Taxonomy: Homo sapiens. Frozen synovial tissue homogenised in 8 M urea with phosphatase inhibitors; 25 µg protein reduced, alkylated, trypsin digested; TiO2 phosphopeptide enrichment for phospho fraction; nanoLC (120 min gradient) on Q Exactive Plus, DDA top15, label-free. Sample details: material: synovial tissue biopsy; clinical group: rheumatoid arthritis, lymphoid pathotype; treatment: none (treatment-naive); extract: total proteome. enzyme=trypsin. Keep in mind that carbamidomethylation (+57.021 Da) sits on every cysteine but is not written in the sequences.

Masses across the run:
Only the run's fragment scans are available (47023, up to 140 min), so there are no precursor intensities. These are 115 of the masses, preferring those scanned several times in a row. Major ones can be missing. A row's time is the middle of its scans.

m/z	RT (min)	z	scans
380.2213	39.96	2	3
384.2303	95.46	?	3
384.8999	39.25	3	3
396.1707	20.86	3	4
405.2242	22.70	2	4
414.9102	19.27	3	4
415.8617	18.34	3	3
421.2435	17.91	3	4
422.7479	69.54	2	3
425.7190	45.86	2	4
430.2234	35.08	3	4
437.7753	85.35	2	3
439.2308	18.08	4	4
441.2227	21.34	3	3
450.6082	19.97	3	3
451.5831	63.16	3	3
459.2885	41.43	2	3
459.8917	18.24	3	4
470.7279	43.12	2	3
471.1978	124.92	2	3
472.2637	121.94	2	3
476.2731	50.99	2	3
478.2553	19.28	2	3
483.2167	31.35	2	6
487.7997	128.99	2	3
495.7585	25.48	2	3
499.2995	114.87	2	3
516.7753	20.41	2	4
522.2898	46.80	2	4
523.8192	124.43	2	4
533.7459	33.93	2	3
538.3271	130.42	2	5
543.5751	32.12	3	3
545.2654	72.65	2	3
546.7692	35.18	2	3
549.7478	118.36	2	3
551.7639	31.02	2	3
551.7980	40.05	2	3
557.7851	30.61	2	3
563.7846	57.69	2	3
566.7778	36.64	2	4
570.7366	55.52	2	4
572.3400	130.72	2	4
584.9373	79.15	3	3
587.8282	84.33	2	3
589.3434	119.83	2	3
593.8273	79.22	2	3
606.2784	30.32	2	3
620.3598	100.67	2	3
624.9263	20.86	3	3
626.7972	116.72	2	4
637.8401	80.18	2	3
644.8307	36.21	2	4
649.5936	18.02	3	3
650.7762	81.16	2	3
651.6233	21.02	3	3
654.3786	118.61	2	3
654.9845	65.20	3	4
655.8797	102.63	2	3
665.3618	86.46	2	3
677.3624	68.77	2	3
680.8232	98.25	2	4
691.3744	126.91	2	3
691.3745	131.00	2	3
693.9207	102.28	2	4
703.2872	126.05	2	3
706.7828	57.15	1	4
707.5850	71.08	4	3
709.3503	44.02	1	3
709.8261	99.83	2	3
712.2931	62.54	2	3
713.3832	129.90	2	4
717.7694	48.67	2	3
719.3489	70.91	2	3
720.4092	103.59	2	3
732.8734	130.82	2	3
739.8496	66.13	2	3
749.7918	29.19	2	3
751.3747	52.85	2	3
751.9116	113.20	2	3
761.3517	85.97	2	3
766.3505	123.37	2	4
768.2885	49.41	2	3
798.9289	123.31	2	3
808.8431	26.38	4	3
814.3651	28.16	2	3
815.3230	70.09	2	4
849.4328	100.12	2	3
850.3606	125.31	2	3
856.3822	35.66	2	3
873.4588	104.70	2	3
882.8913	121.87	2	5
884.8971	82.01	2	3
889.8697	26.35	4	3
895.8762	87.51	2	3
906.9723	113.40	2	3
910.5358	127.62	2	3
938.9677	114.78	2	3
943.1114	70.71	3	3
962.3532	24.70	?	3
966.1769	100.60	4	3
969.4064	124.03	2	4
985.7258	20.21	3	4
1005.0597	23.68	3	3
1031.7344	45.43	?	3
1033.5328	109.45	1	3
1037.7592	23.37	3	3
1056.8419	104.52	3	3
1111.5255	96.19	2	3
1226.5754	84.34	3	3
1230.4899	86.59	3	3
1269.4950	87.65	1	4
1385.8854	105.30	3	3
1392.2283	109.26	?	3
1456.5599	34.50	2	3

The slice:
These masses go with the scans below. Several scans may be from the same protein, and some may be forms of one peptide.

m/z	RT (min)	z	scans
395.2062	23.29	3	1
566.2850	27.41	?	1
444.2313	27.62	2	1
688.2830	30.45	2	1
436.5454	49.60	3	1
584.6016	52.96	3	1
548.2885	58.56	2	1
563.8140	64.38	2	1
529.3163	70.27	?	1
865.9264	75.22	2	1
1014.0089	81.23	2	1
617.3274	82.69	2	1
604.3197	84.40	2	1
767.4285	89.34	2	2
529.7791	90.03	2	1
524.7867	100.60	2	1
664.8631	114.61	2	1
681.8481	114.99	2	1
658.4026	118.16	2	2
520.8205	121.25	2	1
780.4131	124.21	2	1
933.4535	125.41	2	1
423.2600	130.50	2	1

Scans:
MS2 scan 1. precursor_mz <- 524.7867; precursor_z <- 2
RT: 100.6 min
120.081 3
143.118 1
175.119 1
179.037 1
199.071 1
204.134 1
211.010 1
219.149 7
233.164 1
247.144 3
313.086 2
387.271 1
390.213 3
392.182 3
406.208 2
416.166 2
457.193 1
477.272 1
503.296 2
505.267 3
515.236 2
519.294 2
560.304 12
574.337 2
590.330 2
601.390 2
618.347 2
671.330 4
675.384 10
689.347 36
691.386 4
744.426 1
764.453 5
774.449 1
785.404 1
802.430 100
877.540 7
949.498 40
Peaks accounted for: 560.304: y5, 689.347: y6, 802.430: y7, 949.498: y8, 247.144: b2, 671.330: y6-H2O, 785.404: y7-NH3, 219.149: a2, 120.081: F immonium
Top hit: VFLEN[Deamidated]GQIK, likely, 75%; else VFLENGQ[Deamidated]IK, long shot, 15%
Same sequence; the site is what is uncertain.

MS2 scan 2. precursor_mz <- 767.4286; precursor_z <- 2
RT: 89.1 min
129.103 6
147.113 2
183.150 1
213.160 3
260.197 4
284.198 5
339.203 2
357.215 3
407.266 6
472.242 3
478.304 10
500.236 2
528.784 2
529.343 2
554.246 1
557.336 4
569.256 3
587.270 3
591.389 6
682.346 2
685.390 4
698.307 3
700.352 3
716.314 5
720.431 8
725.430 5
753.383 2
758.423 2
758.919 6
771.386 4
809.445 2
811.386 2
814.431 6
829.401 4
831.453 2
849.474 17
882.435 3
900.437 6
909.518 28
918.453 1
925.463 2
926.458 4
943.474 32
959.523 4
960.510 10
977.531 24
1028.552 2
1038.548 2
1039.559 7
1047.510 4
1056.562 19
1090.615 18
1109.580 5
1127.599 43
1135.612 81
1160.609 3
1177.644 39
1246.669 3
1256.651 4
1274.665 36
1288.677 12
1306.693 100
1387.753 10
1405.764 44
Peaks accounted for: 147.113: y1, 260.197: y2, 407.266: y3, 478.304: y4, 591.389: y5, 720.431: y6, 849.474: y7, 977.531: y8, 1090.615: y9, 1177.644: y10, 1306.693: y11, 1405.764: y12, 357.215: b3, 557.336: b5, 685.390: b6, 814.431: b7, 943.474: b8, 472.242: b8^2, 1056.562: b9, 528.784: b9^2, 1127.599: b10, 1274.665: b11, 1387.753: b12, 129.103: y1-H2O, 959.523: y8-H2O, 960.510: y8-NH3, 1288.677: y11-H2O, 339.203: b3-H2O, 925.463: b8-H2O, 926.458: b8-NH3, 1038.548: b9-H2O, 1109.580: b10-H2O, 1256.651: b11-H2O, 1246.669: a11, 758.423: precursor-H2O^2, 758.919: precursor-NH3^2, 500.236: internal-LQEE
Top hit: KVESLQEEIAFLK, near certain, 99%

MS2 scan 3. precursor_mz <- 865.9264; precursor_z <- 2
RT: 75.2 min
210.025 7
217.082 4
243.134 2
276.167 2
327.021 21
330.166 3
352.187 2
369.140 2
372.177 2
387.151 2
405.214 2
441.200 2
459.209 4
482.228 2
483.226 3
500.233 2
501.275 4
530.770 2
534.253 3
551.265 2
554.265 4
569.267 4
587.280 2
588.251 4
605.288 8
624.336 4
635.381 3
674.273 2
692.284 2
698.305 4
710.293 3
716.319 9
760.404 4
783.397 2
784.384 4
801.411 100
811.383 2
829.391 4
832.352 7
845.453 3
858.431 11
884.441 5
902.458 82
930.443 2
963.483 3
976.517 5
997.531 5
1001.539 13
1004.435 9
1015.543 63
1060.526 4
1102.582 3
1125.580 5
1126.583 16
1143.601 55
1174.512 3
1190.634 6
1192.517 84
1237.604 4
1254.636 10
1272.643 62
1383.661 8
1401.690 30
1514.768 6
Peaks accounted for: 276.167: y2, 405.214: y3, 534.253: y4, 605.288: y5, 801.411: y7, 902.458: y8, 1015.543: y9, 1143.601: y10, 1272.643: y11, 1401.690: y12, 1514.768: y13, 217.082: b2, 330.166: b3, 459.209: b4, 588.251: b5, 829.391: b7, 930.443: b8, 587.280: y5-H2O, 783.397: y7-H2O, 784.384: y7-NH3, 884.441: y8-H2O, 997.531: y9-H2O, 1125.580: y10-H2O, 1254.636: y11-H2O, 441.200: b4-H2O, 698.305: b6-H2O, 811.383: b7-H2O, 243.134: internal-EL, 369.140: internal-EEQ-H2O, 372.177: internal-ELE, 387.151: internal-EEQ, 500.233: internal-LEEQ
Top hit: SELEEQLTPVAEETR, near certain, 99%

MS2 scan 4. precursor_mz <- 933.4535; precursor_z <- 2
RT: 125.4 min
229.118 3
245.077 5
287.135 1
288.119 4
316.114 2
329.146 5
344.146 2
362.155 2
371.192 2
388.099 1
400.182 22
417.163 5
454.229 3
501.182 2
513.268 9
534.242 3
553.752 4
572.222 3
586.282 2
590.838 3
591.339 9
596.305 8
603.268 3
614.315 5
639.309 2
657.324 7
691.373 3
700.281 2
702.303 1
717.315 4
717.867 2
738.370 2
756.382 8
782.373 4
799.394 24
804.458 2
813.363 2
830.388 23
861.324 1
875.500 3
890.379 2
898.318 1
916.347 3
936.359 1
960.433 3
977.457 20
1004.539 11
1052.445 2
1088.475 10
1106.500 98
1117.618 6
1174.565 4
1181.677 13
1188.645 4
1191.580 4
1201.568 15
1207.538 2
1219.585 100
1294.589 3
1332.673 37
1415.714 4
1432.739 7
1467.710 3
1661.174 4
Peaks accounted for: 362.155: y3, 534.242: y5, 603.268: b5, 717.315: b6, 830.388: b7, 977.457: b8, 1106.500: b9, 553.752: b9^2, 1219.585: b10, 1332.673: b11, 229.118: y2-H2O, 344.146: y3-H2O, 700.281: b6-NH3, 813.363: b7-NH3, 960.433: b8-NH3, 1088.475: b9-H2O, 1201.568: b10-H2O, 1415.714: b12-H2O, 245.077: internal-DE, 288.119: internal-TAD, 316.114: internal-ADE, 417.163: internal-TADE
Top hit: KSEEENLFEIITADEV, near certain, 99%

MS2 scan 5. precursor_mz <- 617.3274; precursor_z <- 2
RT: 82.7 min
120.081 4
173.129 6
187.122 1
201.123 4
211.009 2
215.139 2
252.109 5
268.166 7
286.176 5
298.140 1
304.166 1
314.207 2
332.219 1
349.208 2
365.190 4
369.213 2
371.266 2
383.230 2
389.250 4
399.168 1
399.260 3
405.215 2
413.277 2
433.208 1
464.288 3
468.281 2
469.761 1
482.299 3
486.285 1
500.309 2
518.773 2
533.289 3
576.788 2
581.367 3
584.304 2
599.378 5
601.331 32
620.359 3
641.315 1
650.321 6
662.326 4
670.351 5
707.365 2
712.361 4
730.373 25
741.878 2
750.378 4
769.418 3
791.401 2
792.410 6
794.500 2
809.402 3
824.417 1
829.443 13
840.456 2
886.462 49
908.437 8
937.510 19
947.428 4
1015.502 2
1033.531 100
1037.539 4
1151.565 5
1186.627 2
Peaks accounted for: 389.250: y3, 601.331: y5, 829.443: y7, 886.462: y8, 1033.531: y9, 201.123: b2, 405.215: b4, 730.373: b7, 584.304: y5-NH3, 712.361: b7-H2O, 173.129: a2, 215.139: internal-LT, 304.166: internal-VFG, 433.208: internal-FGVE, 120.081: F immonium
Top hit: TVFGVEPDLTR, near certain, 99%

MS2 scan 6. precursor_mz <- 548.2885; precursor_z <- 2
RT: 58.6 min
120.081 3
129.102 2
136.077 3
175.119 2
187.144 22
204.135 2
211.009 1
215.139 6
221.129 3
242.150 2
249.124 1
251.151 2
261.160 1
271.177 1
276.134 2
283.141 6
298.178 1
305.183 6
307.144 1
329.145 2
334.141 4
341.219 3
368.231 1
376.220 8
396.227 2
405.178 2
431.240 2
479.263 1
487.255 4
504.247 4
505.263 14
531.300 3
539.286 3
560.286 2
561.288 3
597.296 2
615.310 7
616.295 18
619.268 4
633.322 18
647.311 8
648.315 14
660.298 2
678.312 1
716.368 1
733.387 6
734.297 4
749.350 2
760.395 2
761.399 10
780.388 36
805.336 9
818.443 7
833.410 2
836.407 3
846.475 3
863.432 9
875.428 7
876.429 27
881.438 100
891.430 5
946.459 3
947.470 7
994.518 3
Peaks accounted for: 204.135: y2, 305.183: y3, 376.220: y4, 505.263: y5, 633.322: y6, 780.388: y7, 881.438: y8, 994.518: y9, 215.139: b2, 129.102: y1-H2O, 487.255: y5-H2O, 615.310: y6-H2O, 616.295: y6-NH3, 863.432: y8-H2O, 298.178: b3-H2O, 187.144: a2, 539.286: precursor-H2O^2, 221.129: internal-TF-CO, 249.124: internal-TF, 276.134: internal-FQ, 329.145: internal-QEA, 405.178: internal-FQE, 120.081: F immonium
Top hit: TLTFQEATGK, near certain, 99%

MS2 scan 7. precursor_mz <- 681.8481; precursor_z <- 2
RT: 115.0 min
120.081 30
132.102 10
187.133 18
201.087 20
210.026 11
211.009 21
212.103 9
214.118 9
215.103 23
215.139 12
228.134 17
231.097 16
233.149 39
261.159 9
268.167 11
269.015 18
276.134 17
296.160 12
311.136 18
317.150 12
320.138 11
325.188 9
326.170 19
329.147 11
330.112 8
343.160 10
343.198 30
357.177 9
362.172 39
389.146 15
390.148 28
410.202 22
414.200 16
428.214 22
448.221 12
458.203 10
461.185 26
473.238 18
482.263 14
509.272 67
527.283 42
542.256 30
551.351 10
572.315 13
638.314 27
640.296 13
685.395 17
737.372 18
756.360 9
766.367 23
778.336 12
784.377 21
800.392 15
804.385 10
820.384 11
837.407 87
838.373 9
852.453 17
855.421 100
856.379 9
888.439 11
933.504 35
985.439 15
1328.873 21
Peaks accounted for: 132.102: y1, 233.149: y2, 201.087: b2, 428.214: b4, 527.283: b5, 784.377: b7, 855.421: b8, 215.139: y2-H2O, 343.198: y3-H2O, 296.160: b3-H2O, 410.202: b4-H2O, 509.272: b5-H2O, 638.314: b6-H2O, 766.367: b7-H2O, 837.407: b8-H2O, 214.118: internal-NV, 228.134: internal-IN, 276.134: internal-FQ, 311.136: internal-EQA-H2O, 329.147: internal-EQA, 343.160: internal-NVE, 357.177: internal-VEQ, 448.221: internal-AFQT, 120.081: F immonium
Top hit: EAINVEQAFQTI, near certain, 99%

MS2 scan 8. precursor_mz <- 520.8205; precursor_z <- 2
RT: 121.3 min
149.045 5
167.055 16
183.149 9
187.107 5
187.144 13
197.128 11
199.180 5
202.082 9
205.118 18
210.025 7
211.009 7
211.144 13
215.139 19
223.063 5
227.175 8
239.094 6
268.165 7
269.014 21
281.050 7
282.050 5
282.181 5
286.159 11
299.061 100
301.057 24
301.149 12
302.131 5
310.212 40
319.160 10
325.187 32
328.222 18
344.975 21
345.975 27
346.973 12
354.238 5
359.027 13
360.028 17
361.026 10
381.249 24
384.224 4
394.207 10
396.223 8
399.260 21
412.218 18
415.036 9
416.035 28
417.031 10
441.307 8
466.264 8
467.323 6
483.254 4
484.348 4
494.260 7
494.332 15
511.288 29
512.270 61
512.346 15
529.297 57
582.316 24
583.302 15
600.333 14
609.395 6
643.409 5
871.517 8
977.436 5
Peaks accounted for: 205.118: y2, 319.160: y3, 529.297: y5, 600.333: y6, 215.139: b2, 328.222: b3, 441.307: b4, 512.346: b5, 609.395: b6, 187.107: y2-H2O, 301.149: y3-H2O, 302.131: y3-NH3, 511.288: y5-H2O, 512.270: y5-NH3, 583.302: y6-NH3, 197.128: b2-H2O, 310.212: b3-H2O, 494.332: b5-H2O, 187.144: a2, 484.348: a5, 183.149: internal-PL-CO, 199.180: internal-LL-CO, 202.082: internal-NS, 211.144: internal-PL, 227.175: internal-LL, 282.181: internal-LAP, 325.187: internal-PLN, 396.223: internal-APLN, 399.260: internal-TLLA, 412.218: internal-PLNS
Top hit: LTLLAPLNSV, near certain, 99%

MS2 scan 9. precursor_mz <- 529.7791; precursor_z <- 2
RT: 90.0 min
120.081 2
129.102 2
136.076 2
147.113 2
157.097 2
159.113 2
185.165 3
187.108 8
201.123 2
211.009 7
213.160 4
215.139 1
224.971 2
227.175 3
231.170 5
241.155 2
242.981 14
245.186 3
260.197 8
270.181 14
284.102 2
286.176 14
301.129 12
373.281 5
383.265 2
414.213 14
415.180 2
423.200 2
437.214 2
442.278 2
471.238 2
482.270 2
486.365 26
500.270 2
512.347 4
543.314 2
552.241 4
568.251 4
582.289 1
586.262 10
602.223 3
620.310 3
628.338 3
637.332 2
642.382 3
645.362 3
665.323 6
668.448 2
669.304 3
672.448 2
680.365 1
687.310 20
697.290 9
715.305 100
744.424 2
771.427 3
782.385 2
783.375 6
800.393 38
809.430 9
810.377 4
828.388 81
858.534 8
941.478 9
Peaks accounted for: 231.170: y2, 301.129: b2, 414.213: b3, 471.238: b4, 586.262: b5, 715.305: b6, 828.388: b7, 941.478: b8, 213.160: y2-H2O, 568.251: b5-H2O, 697.290: b6-H2O, 810.377: b7-H2O, 687.310: a6, 800.393: a7, 227.175: internal-IL, 415.180: internal-IGDE, 423.200: internal-HIGD, 136.076: Y immonium
Top hit: YHIGDEILV, near certain, 99%

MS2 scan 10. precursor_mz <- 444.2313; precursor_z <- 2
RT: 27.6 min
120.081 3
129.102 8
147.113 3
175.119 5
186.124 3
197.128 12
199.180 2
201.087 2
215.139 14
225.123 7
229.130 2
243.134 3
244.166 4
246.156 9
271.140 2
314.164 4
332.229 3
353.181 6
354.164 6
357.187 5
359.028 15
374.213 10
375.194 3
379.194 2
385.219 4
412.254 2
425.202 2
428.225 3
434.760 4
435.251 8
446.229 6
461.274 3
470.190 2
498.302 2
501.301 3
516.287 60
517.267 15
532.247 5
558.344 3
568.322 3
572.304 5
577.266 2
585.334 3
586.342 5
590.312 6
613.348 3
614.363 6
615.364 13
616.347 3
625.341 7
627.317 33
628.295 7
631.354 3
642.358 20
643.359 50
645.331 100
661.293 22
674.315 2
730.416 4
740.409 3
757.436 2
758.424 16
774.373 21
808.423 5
Peaks accounted for: 175.119: y1, 246.156: y2, 374.213: y3, 516.287: y5, 645.331: y6, 243.134: b2, 229.130: y2-NH3, 357.187: y3-NH3, 428.225: y4-NH3, 225.123: b2-H2O, 354.164: b3-H2O, 425.202: b4-H2O, 215.139: a2, 201.087: internal-Q[Deamidated]A, 271.140: internal-AAQ
Top hit: ELQ[Deamidated]AAQAR, very likely, 90%; else ELQAAQ[Deamidated]AR, long shot, 5%
Same sequence; the site is what is uncertain.

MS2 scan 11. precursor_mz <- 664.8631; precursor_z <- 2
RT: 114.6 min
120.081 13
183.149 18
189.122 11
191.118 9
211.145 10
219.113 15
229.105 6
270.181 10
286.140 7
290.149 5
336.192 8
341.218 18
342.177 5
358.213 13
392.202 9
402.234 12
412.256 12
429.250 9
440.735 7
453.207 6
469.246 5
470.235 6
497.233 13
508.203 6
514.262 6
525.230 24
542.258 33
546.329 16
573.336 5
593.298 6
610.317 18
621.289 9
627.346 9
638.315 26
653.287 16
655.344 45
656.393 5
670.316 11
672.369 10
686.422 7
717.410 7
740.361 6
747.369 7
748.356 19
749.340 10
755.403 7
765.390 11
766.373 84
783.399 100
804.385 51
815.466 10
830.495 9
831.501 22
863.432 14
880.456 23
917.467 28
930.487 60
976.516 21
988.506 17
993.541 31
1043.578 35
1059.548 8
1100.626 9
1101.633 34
Peaks accounted for: 189.122: y2, 336.192: y3, 546.329: y5, 542.258: b5, 655.344: b6, 783.399: b7, 880.456: b8, 993.541: b9, 525.230: b5-NH3, 638.315: b6-NH3, 765.390: b7-H2O, 766.373: b7-NH3, 863.432: b8-NH3, 976.516: b9-NH3, 514.262: a5, 627.346: a6, 755.403: a7, 183.149: internal-PI-CO, 191.118: internal-FA-CO, 211.145: internal-PI, 219.113: internal-FA, 342.177: internal-NNI, 358.213: internal-PIF, 429.250: internal-PIFA, 470.235: internal-NNIQ, 120.081: F immonium
Top hit: LAENNIQPIFAV, near certain, 99%

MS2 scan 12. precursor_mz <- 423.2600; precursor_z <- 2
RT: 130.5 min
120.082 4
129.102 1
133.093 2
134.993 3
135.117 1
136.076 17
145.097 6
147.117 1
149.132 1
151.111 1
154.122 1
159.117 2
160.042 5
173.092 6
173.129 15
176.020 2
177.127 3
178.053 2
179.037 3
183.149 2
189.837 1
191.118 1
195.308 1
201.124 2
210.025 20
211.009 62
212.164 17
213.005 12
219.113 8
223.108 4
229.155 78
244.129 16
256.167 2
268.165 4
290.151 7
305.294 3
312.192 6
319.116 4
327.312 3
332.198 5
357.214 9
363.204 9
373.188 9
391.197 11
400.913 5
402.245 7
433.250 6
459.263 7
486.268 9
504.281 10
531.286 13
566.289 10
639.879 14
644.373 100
Peaks accounted for: 229.155: y2, 173.092: b2, 244.129: b3, 391.197: b4, 504.281: b5, 373.188: b4-H2O, 486.268: b5-H2O, 145.097: a2, 363.204: a4, 290.151: internal-AAF, 332.198: internal-AFL, 120.082: F immonium
Top hit: TAAFLLPI, toss-up, 50%; else TAAFLIPL, toss-up, 45%
These differ only by I and L, which have the same mass.

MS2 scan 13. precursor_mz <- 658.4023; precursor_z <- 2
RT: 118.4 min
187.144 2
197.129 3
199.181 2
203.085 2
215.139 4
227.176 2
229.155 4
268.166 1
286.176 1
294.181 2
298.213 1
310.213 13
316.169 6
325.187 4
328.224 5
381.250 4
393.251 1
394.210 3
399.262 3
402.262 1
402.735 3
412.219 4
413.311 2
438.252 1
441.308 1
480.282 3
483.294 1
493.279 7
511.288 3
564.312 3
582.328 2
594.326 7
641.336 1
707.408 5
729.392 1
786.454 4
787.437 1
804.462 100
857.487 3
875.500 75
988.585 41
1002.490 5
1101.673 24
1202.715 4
Against scan 8, this peptide measures about 275.16 Da heavier. Shared peaks include scan 8's b2, b3 and b4. Shifted by that mass: that scan's y2 to 480.282 (y4 here), y3 to 594.326 (y5 here), y5 to 804.462 (y7 here), y6 to 875.500 (y8 here).
Peaks accounted for: 294.181: y2, 393.251: y3, 480.282: y4, 594.326: y5, 707.408: y6, 804.462: y7, 402.735: y7^2, 875.500: y8, 438.252: y8^2, 988.585: y9, 1101.673: y10, 1202.715: y11, 215.139: b2, 328.224: b3, 441.308: b4, 786.454: y7-H2O, 787.437: y7-NH3, 857.487: y8-H2O, 197.129: b2-H2O, 310.213: b3-H2O, 187.144: a2, 413.311: a4, 199.181: internal-LL-CO, 227.176: internal-LL, 298.213: internal-LLA, 325.187: internal-PLN, 399.262: internal-TLLA, 412.219: internal-PLNS, 511.288: internal-PLNSV
Top hit: LTLLAPLNSVFK, near certain, 99%

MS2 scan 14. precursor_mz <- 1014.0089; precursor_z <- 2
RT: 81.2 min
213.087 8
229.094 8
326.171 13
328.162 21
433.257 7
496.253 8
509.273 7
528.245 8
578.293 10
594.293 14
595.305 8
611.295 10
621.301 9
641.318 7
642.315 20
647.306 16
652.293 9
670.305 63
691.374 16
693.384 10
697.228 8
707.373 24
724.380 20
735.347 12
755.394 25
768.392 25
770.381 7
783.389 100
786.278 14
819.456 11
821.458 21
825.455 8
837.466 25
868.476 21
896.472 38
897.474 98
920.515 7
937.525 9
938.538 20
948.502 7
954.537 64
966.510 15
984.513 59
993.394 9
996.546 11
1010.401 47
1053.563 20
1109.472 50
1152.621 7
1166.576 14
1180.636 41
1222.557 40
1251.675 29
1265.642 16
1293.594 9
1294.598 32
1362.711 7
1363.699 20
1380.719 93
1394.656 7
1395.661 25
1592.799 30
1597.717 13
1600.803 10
Peaks accounted for: 647.306: y6, 1600.803: y15, 229.094: b2, 328.162: b3, 984.513: b9, 1180.636: b11, 1251.675: b12, 1380.719: b13, 1592.799: b15, 642.315: y12-NH3^2, 496.253: b5-H2O, 837.466: b8-H2O, 966.510: b9-H2O, 1362.711: b13-H2O, 1363.699: b13-NH3, 326.171: internal-EPV
Top hit: NNVVSVNKEPVAEPDIMAT, very likely, 90%

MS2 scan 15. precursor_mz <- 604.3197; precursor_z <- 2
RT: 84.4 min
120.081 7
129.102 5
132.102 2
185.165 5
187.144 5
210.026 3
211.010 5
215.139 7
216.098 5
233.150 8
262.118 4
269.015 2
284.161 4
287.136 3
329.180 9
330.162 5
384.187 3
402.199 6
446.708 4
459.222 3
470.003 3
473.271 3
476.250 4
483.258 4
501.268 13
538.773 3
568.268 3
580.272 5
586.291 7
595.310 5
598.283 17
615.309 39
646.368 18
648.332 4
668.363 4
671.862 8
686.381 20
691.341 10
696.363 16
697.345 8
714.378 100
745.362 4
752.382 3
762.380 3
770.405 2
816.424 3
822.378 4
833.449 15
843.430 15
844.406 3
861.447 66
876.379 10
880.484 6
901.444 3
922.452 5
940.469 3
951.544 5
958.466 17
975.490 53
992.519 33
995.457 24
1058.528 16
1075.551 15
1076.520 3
Peaks accounted for: 132.102: y1, 233.150: y2, 402.199: b4, 501.268: b5, 615.309: b6, 714.378: b7, 861.447: b8, 975.490: b9, 538.773: b10^2, 215.139: y2-H2O, 329.180: y3-H2O, 330.162: y3-NH3, 476.250: y4-H2O, 384.187: b4-H2O, 483.258: b5-H2O, 598.283: b6-NH3, 696.363: b7-H2O, 697.345: b7-NH3, 843.430: b8-H2O, 958.466: b9-NH3, 1058.528: b10-H2O, 473.271: a5, 686.381: a7, 833.449: a8, 595.310: precursor-H2O^2, 216.098: internal-NT, 262.118: internal-FN, 120.081: F immonium
Top hit: KGTDVNVFNTI, near certain, 99%

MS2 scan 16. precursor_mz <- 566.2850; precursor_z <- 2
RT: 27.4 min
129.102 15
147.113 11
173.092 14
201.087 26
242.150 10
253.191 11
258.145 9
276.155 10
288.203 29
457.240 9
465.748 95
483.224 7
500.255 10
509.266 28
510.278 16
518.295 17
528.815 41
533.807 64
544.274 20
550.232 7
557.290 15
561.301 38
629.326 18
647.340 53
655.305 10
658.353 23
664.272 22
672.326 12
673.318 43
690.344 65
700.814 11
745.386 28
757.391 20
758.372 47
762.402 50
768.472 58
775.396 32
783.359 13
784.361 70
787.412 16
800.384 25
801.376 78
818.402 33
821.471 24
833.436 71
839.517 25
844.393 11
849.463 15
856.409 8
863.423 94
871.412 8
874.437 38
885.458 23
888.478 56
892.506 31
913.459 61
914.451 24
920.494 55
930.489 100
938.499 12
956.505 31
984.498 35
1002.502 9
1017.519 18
Peaks accounted for: 561.301: y5, 658.353: y6, 745.386: y7, 874.437: y8, 258.145: b2, 856.409: b8, 544.274: y5-NH3
Top hit: EKESPGDLTR, very likely, 90%

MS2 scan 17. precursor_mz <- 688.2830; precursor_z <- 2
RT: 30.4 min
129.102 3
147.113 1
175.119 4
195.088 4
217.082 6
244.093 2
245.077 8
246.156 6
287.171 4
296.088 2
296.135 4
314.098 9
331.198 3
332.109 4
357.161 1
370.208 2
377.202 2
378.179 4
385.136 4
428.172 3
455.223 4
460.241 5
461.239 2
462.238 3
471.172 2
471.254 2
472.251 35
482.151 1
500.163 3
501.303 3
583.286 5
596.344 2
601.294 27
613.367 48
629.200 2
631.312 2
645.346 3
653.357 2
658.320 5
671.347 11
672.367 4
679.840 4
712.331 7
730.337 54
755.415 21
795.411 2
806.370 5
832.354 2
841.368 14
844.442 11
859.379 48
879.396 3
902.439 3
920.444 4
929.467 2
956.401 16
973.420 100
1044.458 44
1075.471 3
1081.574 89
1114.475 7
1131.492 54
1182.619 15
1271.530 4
Peaks accounted for: 175.119: y1, 246.156: y2, 472.251: y4, 601.294: y5, 730.337: y6, 859.379: y7, 973.420: y8, 1044.458: y9, 1131.492: y10, 245.077: b2, 332.109: b3, 455.223: y4-NH3, 583.286: y5-H2O, 712.331: y6-H2O, 357.161: y6-NH3^2, 841.368: y7-H2O, 956.401: y8-NH3, 314.098: b3-H2O, 385.136: b4-H2O, 500.163: b5-NH3, 629.200: b6-NH3, 217.082: a2, 244.093: internal-NQ[Deamidated]
Top hit: DESANQ[Deamidated]EEPEAR, near certain, 99%

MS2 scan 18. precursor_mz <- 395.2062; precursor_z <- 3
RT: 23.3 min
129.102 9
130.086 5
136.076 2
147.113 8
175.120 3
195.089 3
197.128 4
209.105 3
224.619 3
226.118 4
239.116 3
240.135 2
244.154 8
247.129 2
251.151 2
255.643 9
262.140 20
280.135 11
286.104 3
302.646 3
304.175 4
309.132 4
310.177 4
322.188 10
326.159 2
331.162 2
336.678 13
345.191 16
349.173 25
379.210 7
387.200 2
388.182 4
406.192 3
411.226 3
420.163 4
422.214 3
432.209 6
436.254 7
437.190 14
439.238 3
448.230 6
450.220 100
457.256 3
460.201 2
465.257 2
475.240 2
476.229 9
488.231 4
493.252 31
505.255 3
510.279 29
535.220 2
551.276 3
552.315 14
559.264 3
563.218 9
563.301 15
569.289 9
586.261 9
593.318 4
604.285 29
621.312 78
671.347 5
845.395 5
Peaks accounted for: 147.113: y1, 262.140: y2, 349.173: y3, 450.220: y4, 563.301: y5, 322.188: b3, 379.210: b4, 493.252: b5, 247.129: b5^2, 621.312: b6, 129.102: y1-H2O, 130.086: y1-NH3, 331.162: y3-H2O, 432.209: y4-H2O, 845.395: y8-NH3, 304.175: b3-H2O, 475.240: b5-H2O, 476.229: b5-NH3, 604.285: b6-NH3, 302.646: b6-NH3^2, 465.257: a5, 593.318: a6, 195.089: internal-HG, 251.151: internal-LH, 309.132: internal-HGN, 422.214: internal-LHGN, 437.190: internal-HGNQ
Top hit: ALHGNQITSDK, near certain, 99%

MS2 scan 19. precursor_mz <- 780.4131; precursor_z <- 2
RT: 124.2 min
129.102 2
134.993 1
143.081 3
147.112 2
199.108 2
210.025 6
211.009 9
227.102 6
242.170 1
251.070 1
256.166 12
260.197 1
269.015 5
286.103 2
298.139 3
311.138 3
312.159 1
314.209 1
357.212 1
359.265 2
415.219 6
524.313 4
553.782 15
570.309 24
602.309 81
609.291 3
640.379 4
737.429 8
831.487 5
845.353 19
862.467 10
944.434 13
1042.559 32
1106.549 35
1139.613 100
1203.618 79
Peaks accounted for: 147.112: y1, 260.197: y2, 359.265: y3, 862.467: y8, 1106.549: y10, 553.782: y10^2, 1203.618: y11, 602.309: y11^2, 143.081: b1, 256.166: b2, 357.212: b3, 129.102: y1-H2O, 1042.559: y10-CH4SO, 1139.613: y11-CH4SO, 570.309: y11-CH4SO^2, 199.108: internal-TP
Top hit: [Carbamyl]-VLTPPM[Oxidation]GTVMDVLK, toss-up, 50%; else [Carbamyl]-VLTPP[Oxidation]MGTVMDVLK, long shot, 35%
Same sequence; the site is what is uncertain.

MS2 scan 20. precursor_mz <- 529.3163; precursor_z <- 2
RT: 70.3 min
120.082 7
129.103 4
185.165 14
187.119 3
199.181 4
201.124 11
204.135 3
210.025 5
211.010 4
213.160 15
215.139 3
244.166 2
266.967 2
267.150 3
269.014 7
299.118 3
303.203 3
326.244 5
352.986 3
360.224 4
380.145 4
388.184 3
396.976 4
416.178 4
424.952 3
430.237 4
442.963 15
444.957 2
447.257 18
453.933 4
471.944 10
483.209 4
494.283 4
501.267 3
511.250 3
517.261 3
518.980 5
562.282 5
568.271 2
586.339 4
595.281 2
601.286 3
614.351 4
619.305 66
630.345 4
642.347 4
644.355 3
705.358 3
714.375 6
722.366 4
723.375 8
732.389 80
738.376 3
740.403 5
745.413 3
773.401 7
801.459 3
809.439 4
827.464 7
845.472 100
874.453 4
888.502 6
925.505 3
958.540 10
Peaks accounted for: 204.135: y2, 303.203: y3, 360.224: y4, 447.257: y5, 562.282: y6, 619.305: y7, 732.389: y8, 845.472: y9, 213.160: b2, 326.244: b3, 129.103: y1-H2O, 714.375: y8-H2O, 827.464: y9-H2O, 185.165: a2
Top hit: VIILGDSGVGK, near certain, 99%

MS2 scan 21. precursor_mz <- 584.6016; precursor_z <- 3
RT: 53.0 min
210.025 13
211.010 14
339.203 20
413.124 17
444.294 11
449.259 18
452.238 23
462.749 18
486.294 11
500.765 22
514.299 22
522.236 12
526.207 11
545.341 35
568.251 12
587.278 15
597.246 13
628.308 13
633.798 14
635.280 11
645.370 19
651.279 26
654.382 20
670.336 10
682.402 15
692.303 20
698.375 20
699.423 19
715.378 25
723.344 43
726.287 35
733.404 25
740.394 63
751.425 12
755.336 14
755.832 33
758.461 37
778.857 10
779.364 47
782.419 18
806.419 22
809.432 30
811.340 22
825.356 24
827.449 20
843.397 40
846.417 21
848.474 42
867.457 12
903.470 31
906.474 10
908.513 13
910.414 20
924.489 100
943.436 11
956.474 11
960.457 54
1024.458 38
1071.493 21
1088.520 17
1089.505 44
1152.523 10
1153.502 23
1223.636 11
Peaks accounted for: 522.236: y4, 651.279: y5, 910.414: y7, 1024.458: y8, 1153.502: y9, 633.798: y10^2, 755.832: y12^2, 587.278: y5-CH4SO, 715.378: y6-CH4SO, 846.417: y7-CH4SO, 960.457: y8-CH4SO, 1089.505: y9-CH4SO, 568.251: y9-H2O^2
Top hit: LQDEIQ[Deamidated]NMKEEM[Oxidation]AR, very likely, 95%

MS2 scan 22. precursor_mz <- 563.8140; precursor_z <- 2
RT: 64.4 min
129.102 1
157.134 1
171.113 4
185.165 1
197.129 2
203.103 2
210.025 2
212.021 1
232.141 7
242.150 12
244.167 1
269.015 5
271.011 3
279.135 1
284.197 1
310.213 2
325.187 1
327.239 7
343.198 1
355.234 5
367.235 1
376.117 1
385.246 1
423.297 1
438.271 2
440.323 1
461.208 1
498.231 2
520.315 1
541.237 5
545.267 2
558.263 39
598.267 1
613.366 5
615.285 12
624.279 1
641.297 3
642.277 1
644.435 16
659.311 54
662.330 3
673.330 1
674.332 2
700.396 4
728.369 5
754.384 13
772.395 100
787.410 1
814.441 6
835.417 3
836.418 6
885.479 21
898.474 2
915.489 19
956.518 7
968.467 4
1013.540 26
Peaks accounted for: 232.141: y2, 461.208: y4, 558.263: y5, 659.311: y6, 772.395: y7, 885.479: y8, 956.518: y9, 1013.540: y10, 171.113: b2, 242.150: b3, 355.234: b4, 541.237: y5-NH3, 641.297: y6-H2O, 754.384: y7-H2O, 327.239: a4
Top hit: LGAILTPNDGR, near certain, 99%

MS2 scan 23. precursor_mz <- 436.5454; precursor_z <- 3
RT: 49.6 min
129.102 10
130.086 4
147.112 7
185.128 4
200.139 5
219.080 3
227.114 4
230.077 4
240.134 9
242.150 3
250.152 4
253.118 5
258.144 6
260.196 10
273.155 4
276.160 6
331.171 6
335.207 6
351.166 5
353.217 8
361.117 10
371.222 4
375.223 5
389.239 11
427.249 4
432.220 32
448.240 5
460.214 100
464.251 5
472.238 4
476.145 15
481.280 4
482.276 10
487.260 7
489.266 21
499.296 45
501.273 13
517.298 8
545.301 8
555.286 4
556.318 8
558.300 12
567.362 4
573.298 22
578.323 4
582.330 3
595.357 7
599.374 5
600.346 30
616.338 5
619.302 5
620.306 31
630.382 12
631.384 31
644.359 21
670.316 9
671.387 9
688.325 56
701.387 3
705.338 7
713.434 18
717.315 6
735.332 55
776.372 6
Peaks accounted for: 147.112: y1, 260.196: y2, 375.223: y3, 489.266: y4, 620.306: y5, 735.332: y6, 331.171: b3, 460.214: b4, 573.298: b5, 688.325: b6, 129.102: y1-H2O, 130.086: y1-NH3, 472.238: y4-NH3, 227.114: b2-NH3, 555.286: b5-H2O, 670.316: b6-H2O, 432.220: a4, 545.301: a5, 230.077: internal-ND, 361.117: internal-DMN, 476.145: internal-DMND
Top hit: SRSEIDMNDIK, near certain, 99%

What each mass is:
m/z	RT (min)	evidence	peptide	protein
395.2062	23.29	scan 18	ALHGNQITSDK	FMOD
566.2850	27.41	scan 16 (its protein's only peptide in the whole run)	EKESPGDLTR	ZZEF1 (rests on one peptide)
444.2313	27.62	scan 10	ELQ[Deamidated]AAQAR (site uncertain)	APOE (or a close relative)
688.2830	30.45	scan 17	DESANQ[Deamidated]EEPEAR	VASP
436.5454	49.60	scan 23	SRSEIDMNDIK	ANXA1
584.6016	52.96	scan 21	LQDEIQ[Deamidated]NMKEEM[Oxidation]AR	VIM
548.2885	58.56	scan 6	TLTFQEATGK	CNDP2
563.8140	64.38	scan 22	LGAILTPNDGR	ITGB2
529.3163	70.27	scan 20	VIILGDSGVGK	RAB7A
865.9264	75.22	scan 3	SELEEQLTPVAEETR	APOE
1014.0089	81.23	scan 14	NNVVSVNKEPVAEPDIMAT	TGFBI
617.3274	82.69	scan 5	TVFGVEPDLTR	CNDP2
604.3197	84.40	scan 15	KGTDVNVFNTI	ANXA1
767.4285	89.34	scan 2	KVESLQEEIAFLK	VIM
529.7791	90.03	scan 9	YHIGDEILV	TGFBI
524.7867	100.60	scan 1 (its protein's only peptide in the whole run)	VFLEN[Deamidated]GQIK (site uncertain)	FRMPD3 (rests on one peptide)
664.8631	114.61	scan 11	LAENNIQPIFAV	ITGB2
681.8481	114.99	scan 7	EAINVEQAFQTI	RAB7A
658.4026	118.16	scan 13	LTLLAPLNSVFK	TGFBI
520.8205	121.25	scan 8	LTLLAPLNSV	TGFBI
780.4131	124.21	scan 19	[Carbamyl]-VLTPPM[Oxidation]GTVMDVLK (site uncertain)	TGFBI
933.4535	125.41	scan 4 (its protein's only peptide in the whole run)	KSEEENLFEIITADEV	PLEK (rests on one peptide)
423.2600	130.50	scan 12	TAAFLLPI (I or L uncertain)	DDX3X (or a close relative)

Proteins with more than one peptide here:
- Scans 2 and 21: 2 peptides of Vimentin (VIM, P08670). These scans cover residues 223-235 and 365-378 of its 466 residues.
- Scans 3 and 10: 2 peptides of Apolipoprotein E (APOE, P02649). These scans cover residues 94-108 and 114-121 of its 317 residues. 1 of the peptides could also come from a close relative.
- Scans 5 and 6: 2 peptides of Cytosolic non-specific dipeptidase (CNDP2, Q96KP4). These scans cover residues 403-413 and 421-430 of its 475 residues.
- Scans 7 and 20: 2 peptides of Ras-related protein Rab-7a (RAB7A, P51149). These scans cover residues 11-21 and 158-169 of its 207 residues.
- Scans 8, 9, 13, 14 and 19: 5 peptides of Transforming growth factor-beta-induced protein ig-h3 (TGFBI, Q15582). These scans cover residues 410-421, 497-510, 571-579 and 603-621 of its 683 residues.
- Scans 11 and 22: 2 peptides of Integrin beta-2 (ITGB2, P05107). These scans cover residues 275-285 and 311-322 of its 769 residues.
- Scans 15 and 23: 2 peptides of Annexin A1 (ANXA1, P04083). These scans cover residues 214-224 and 302-312 of its 346 residues.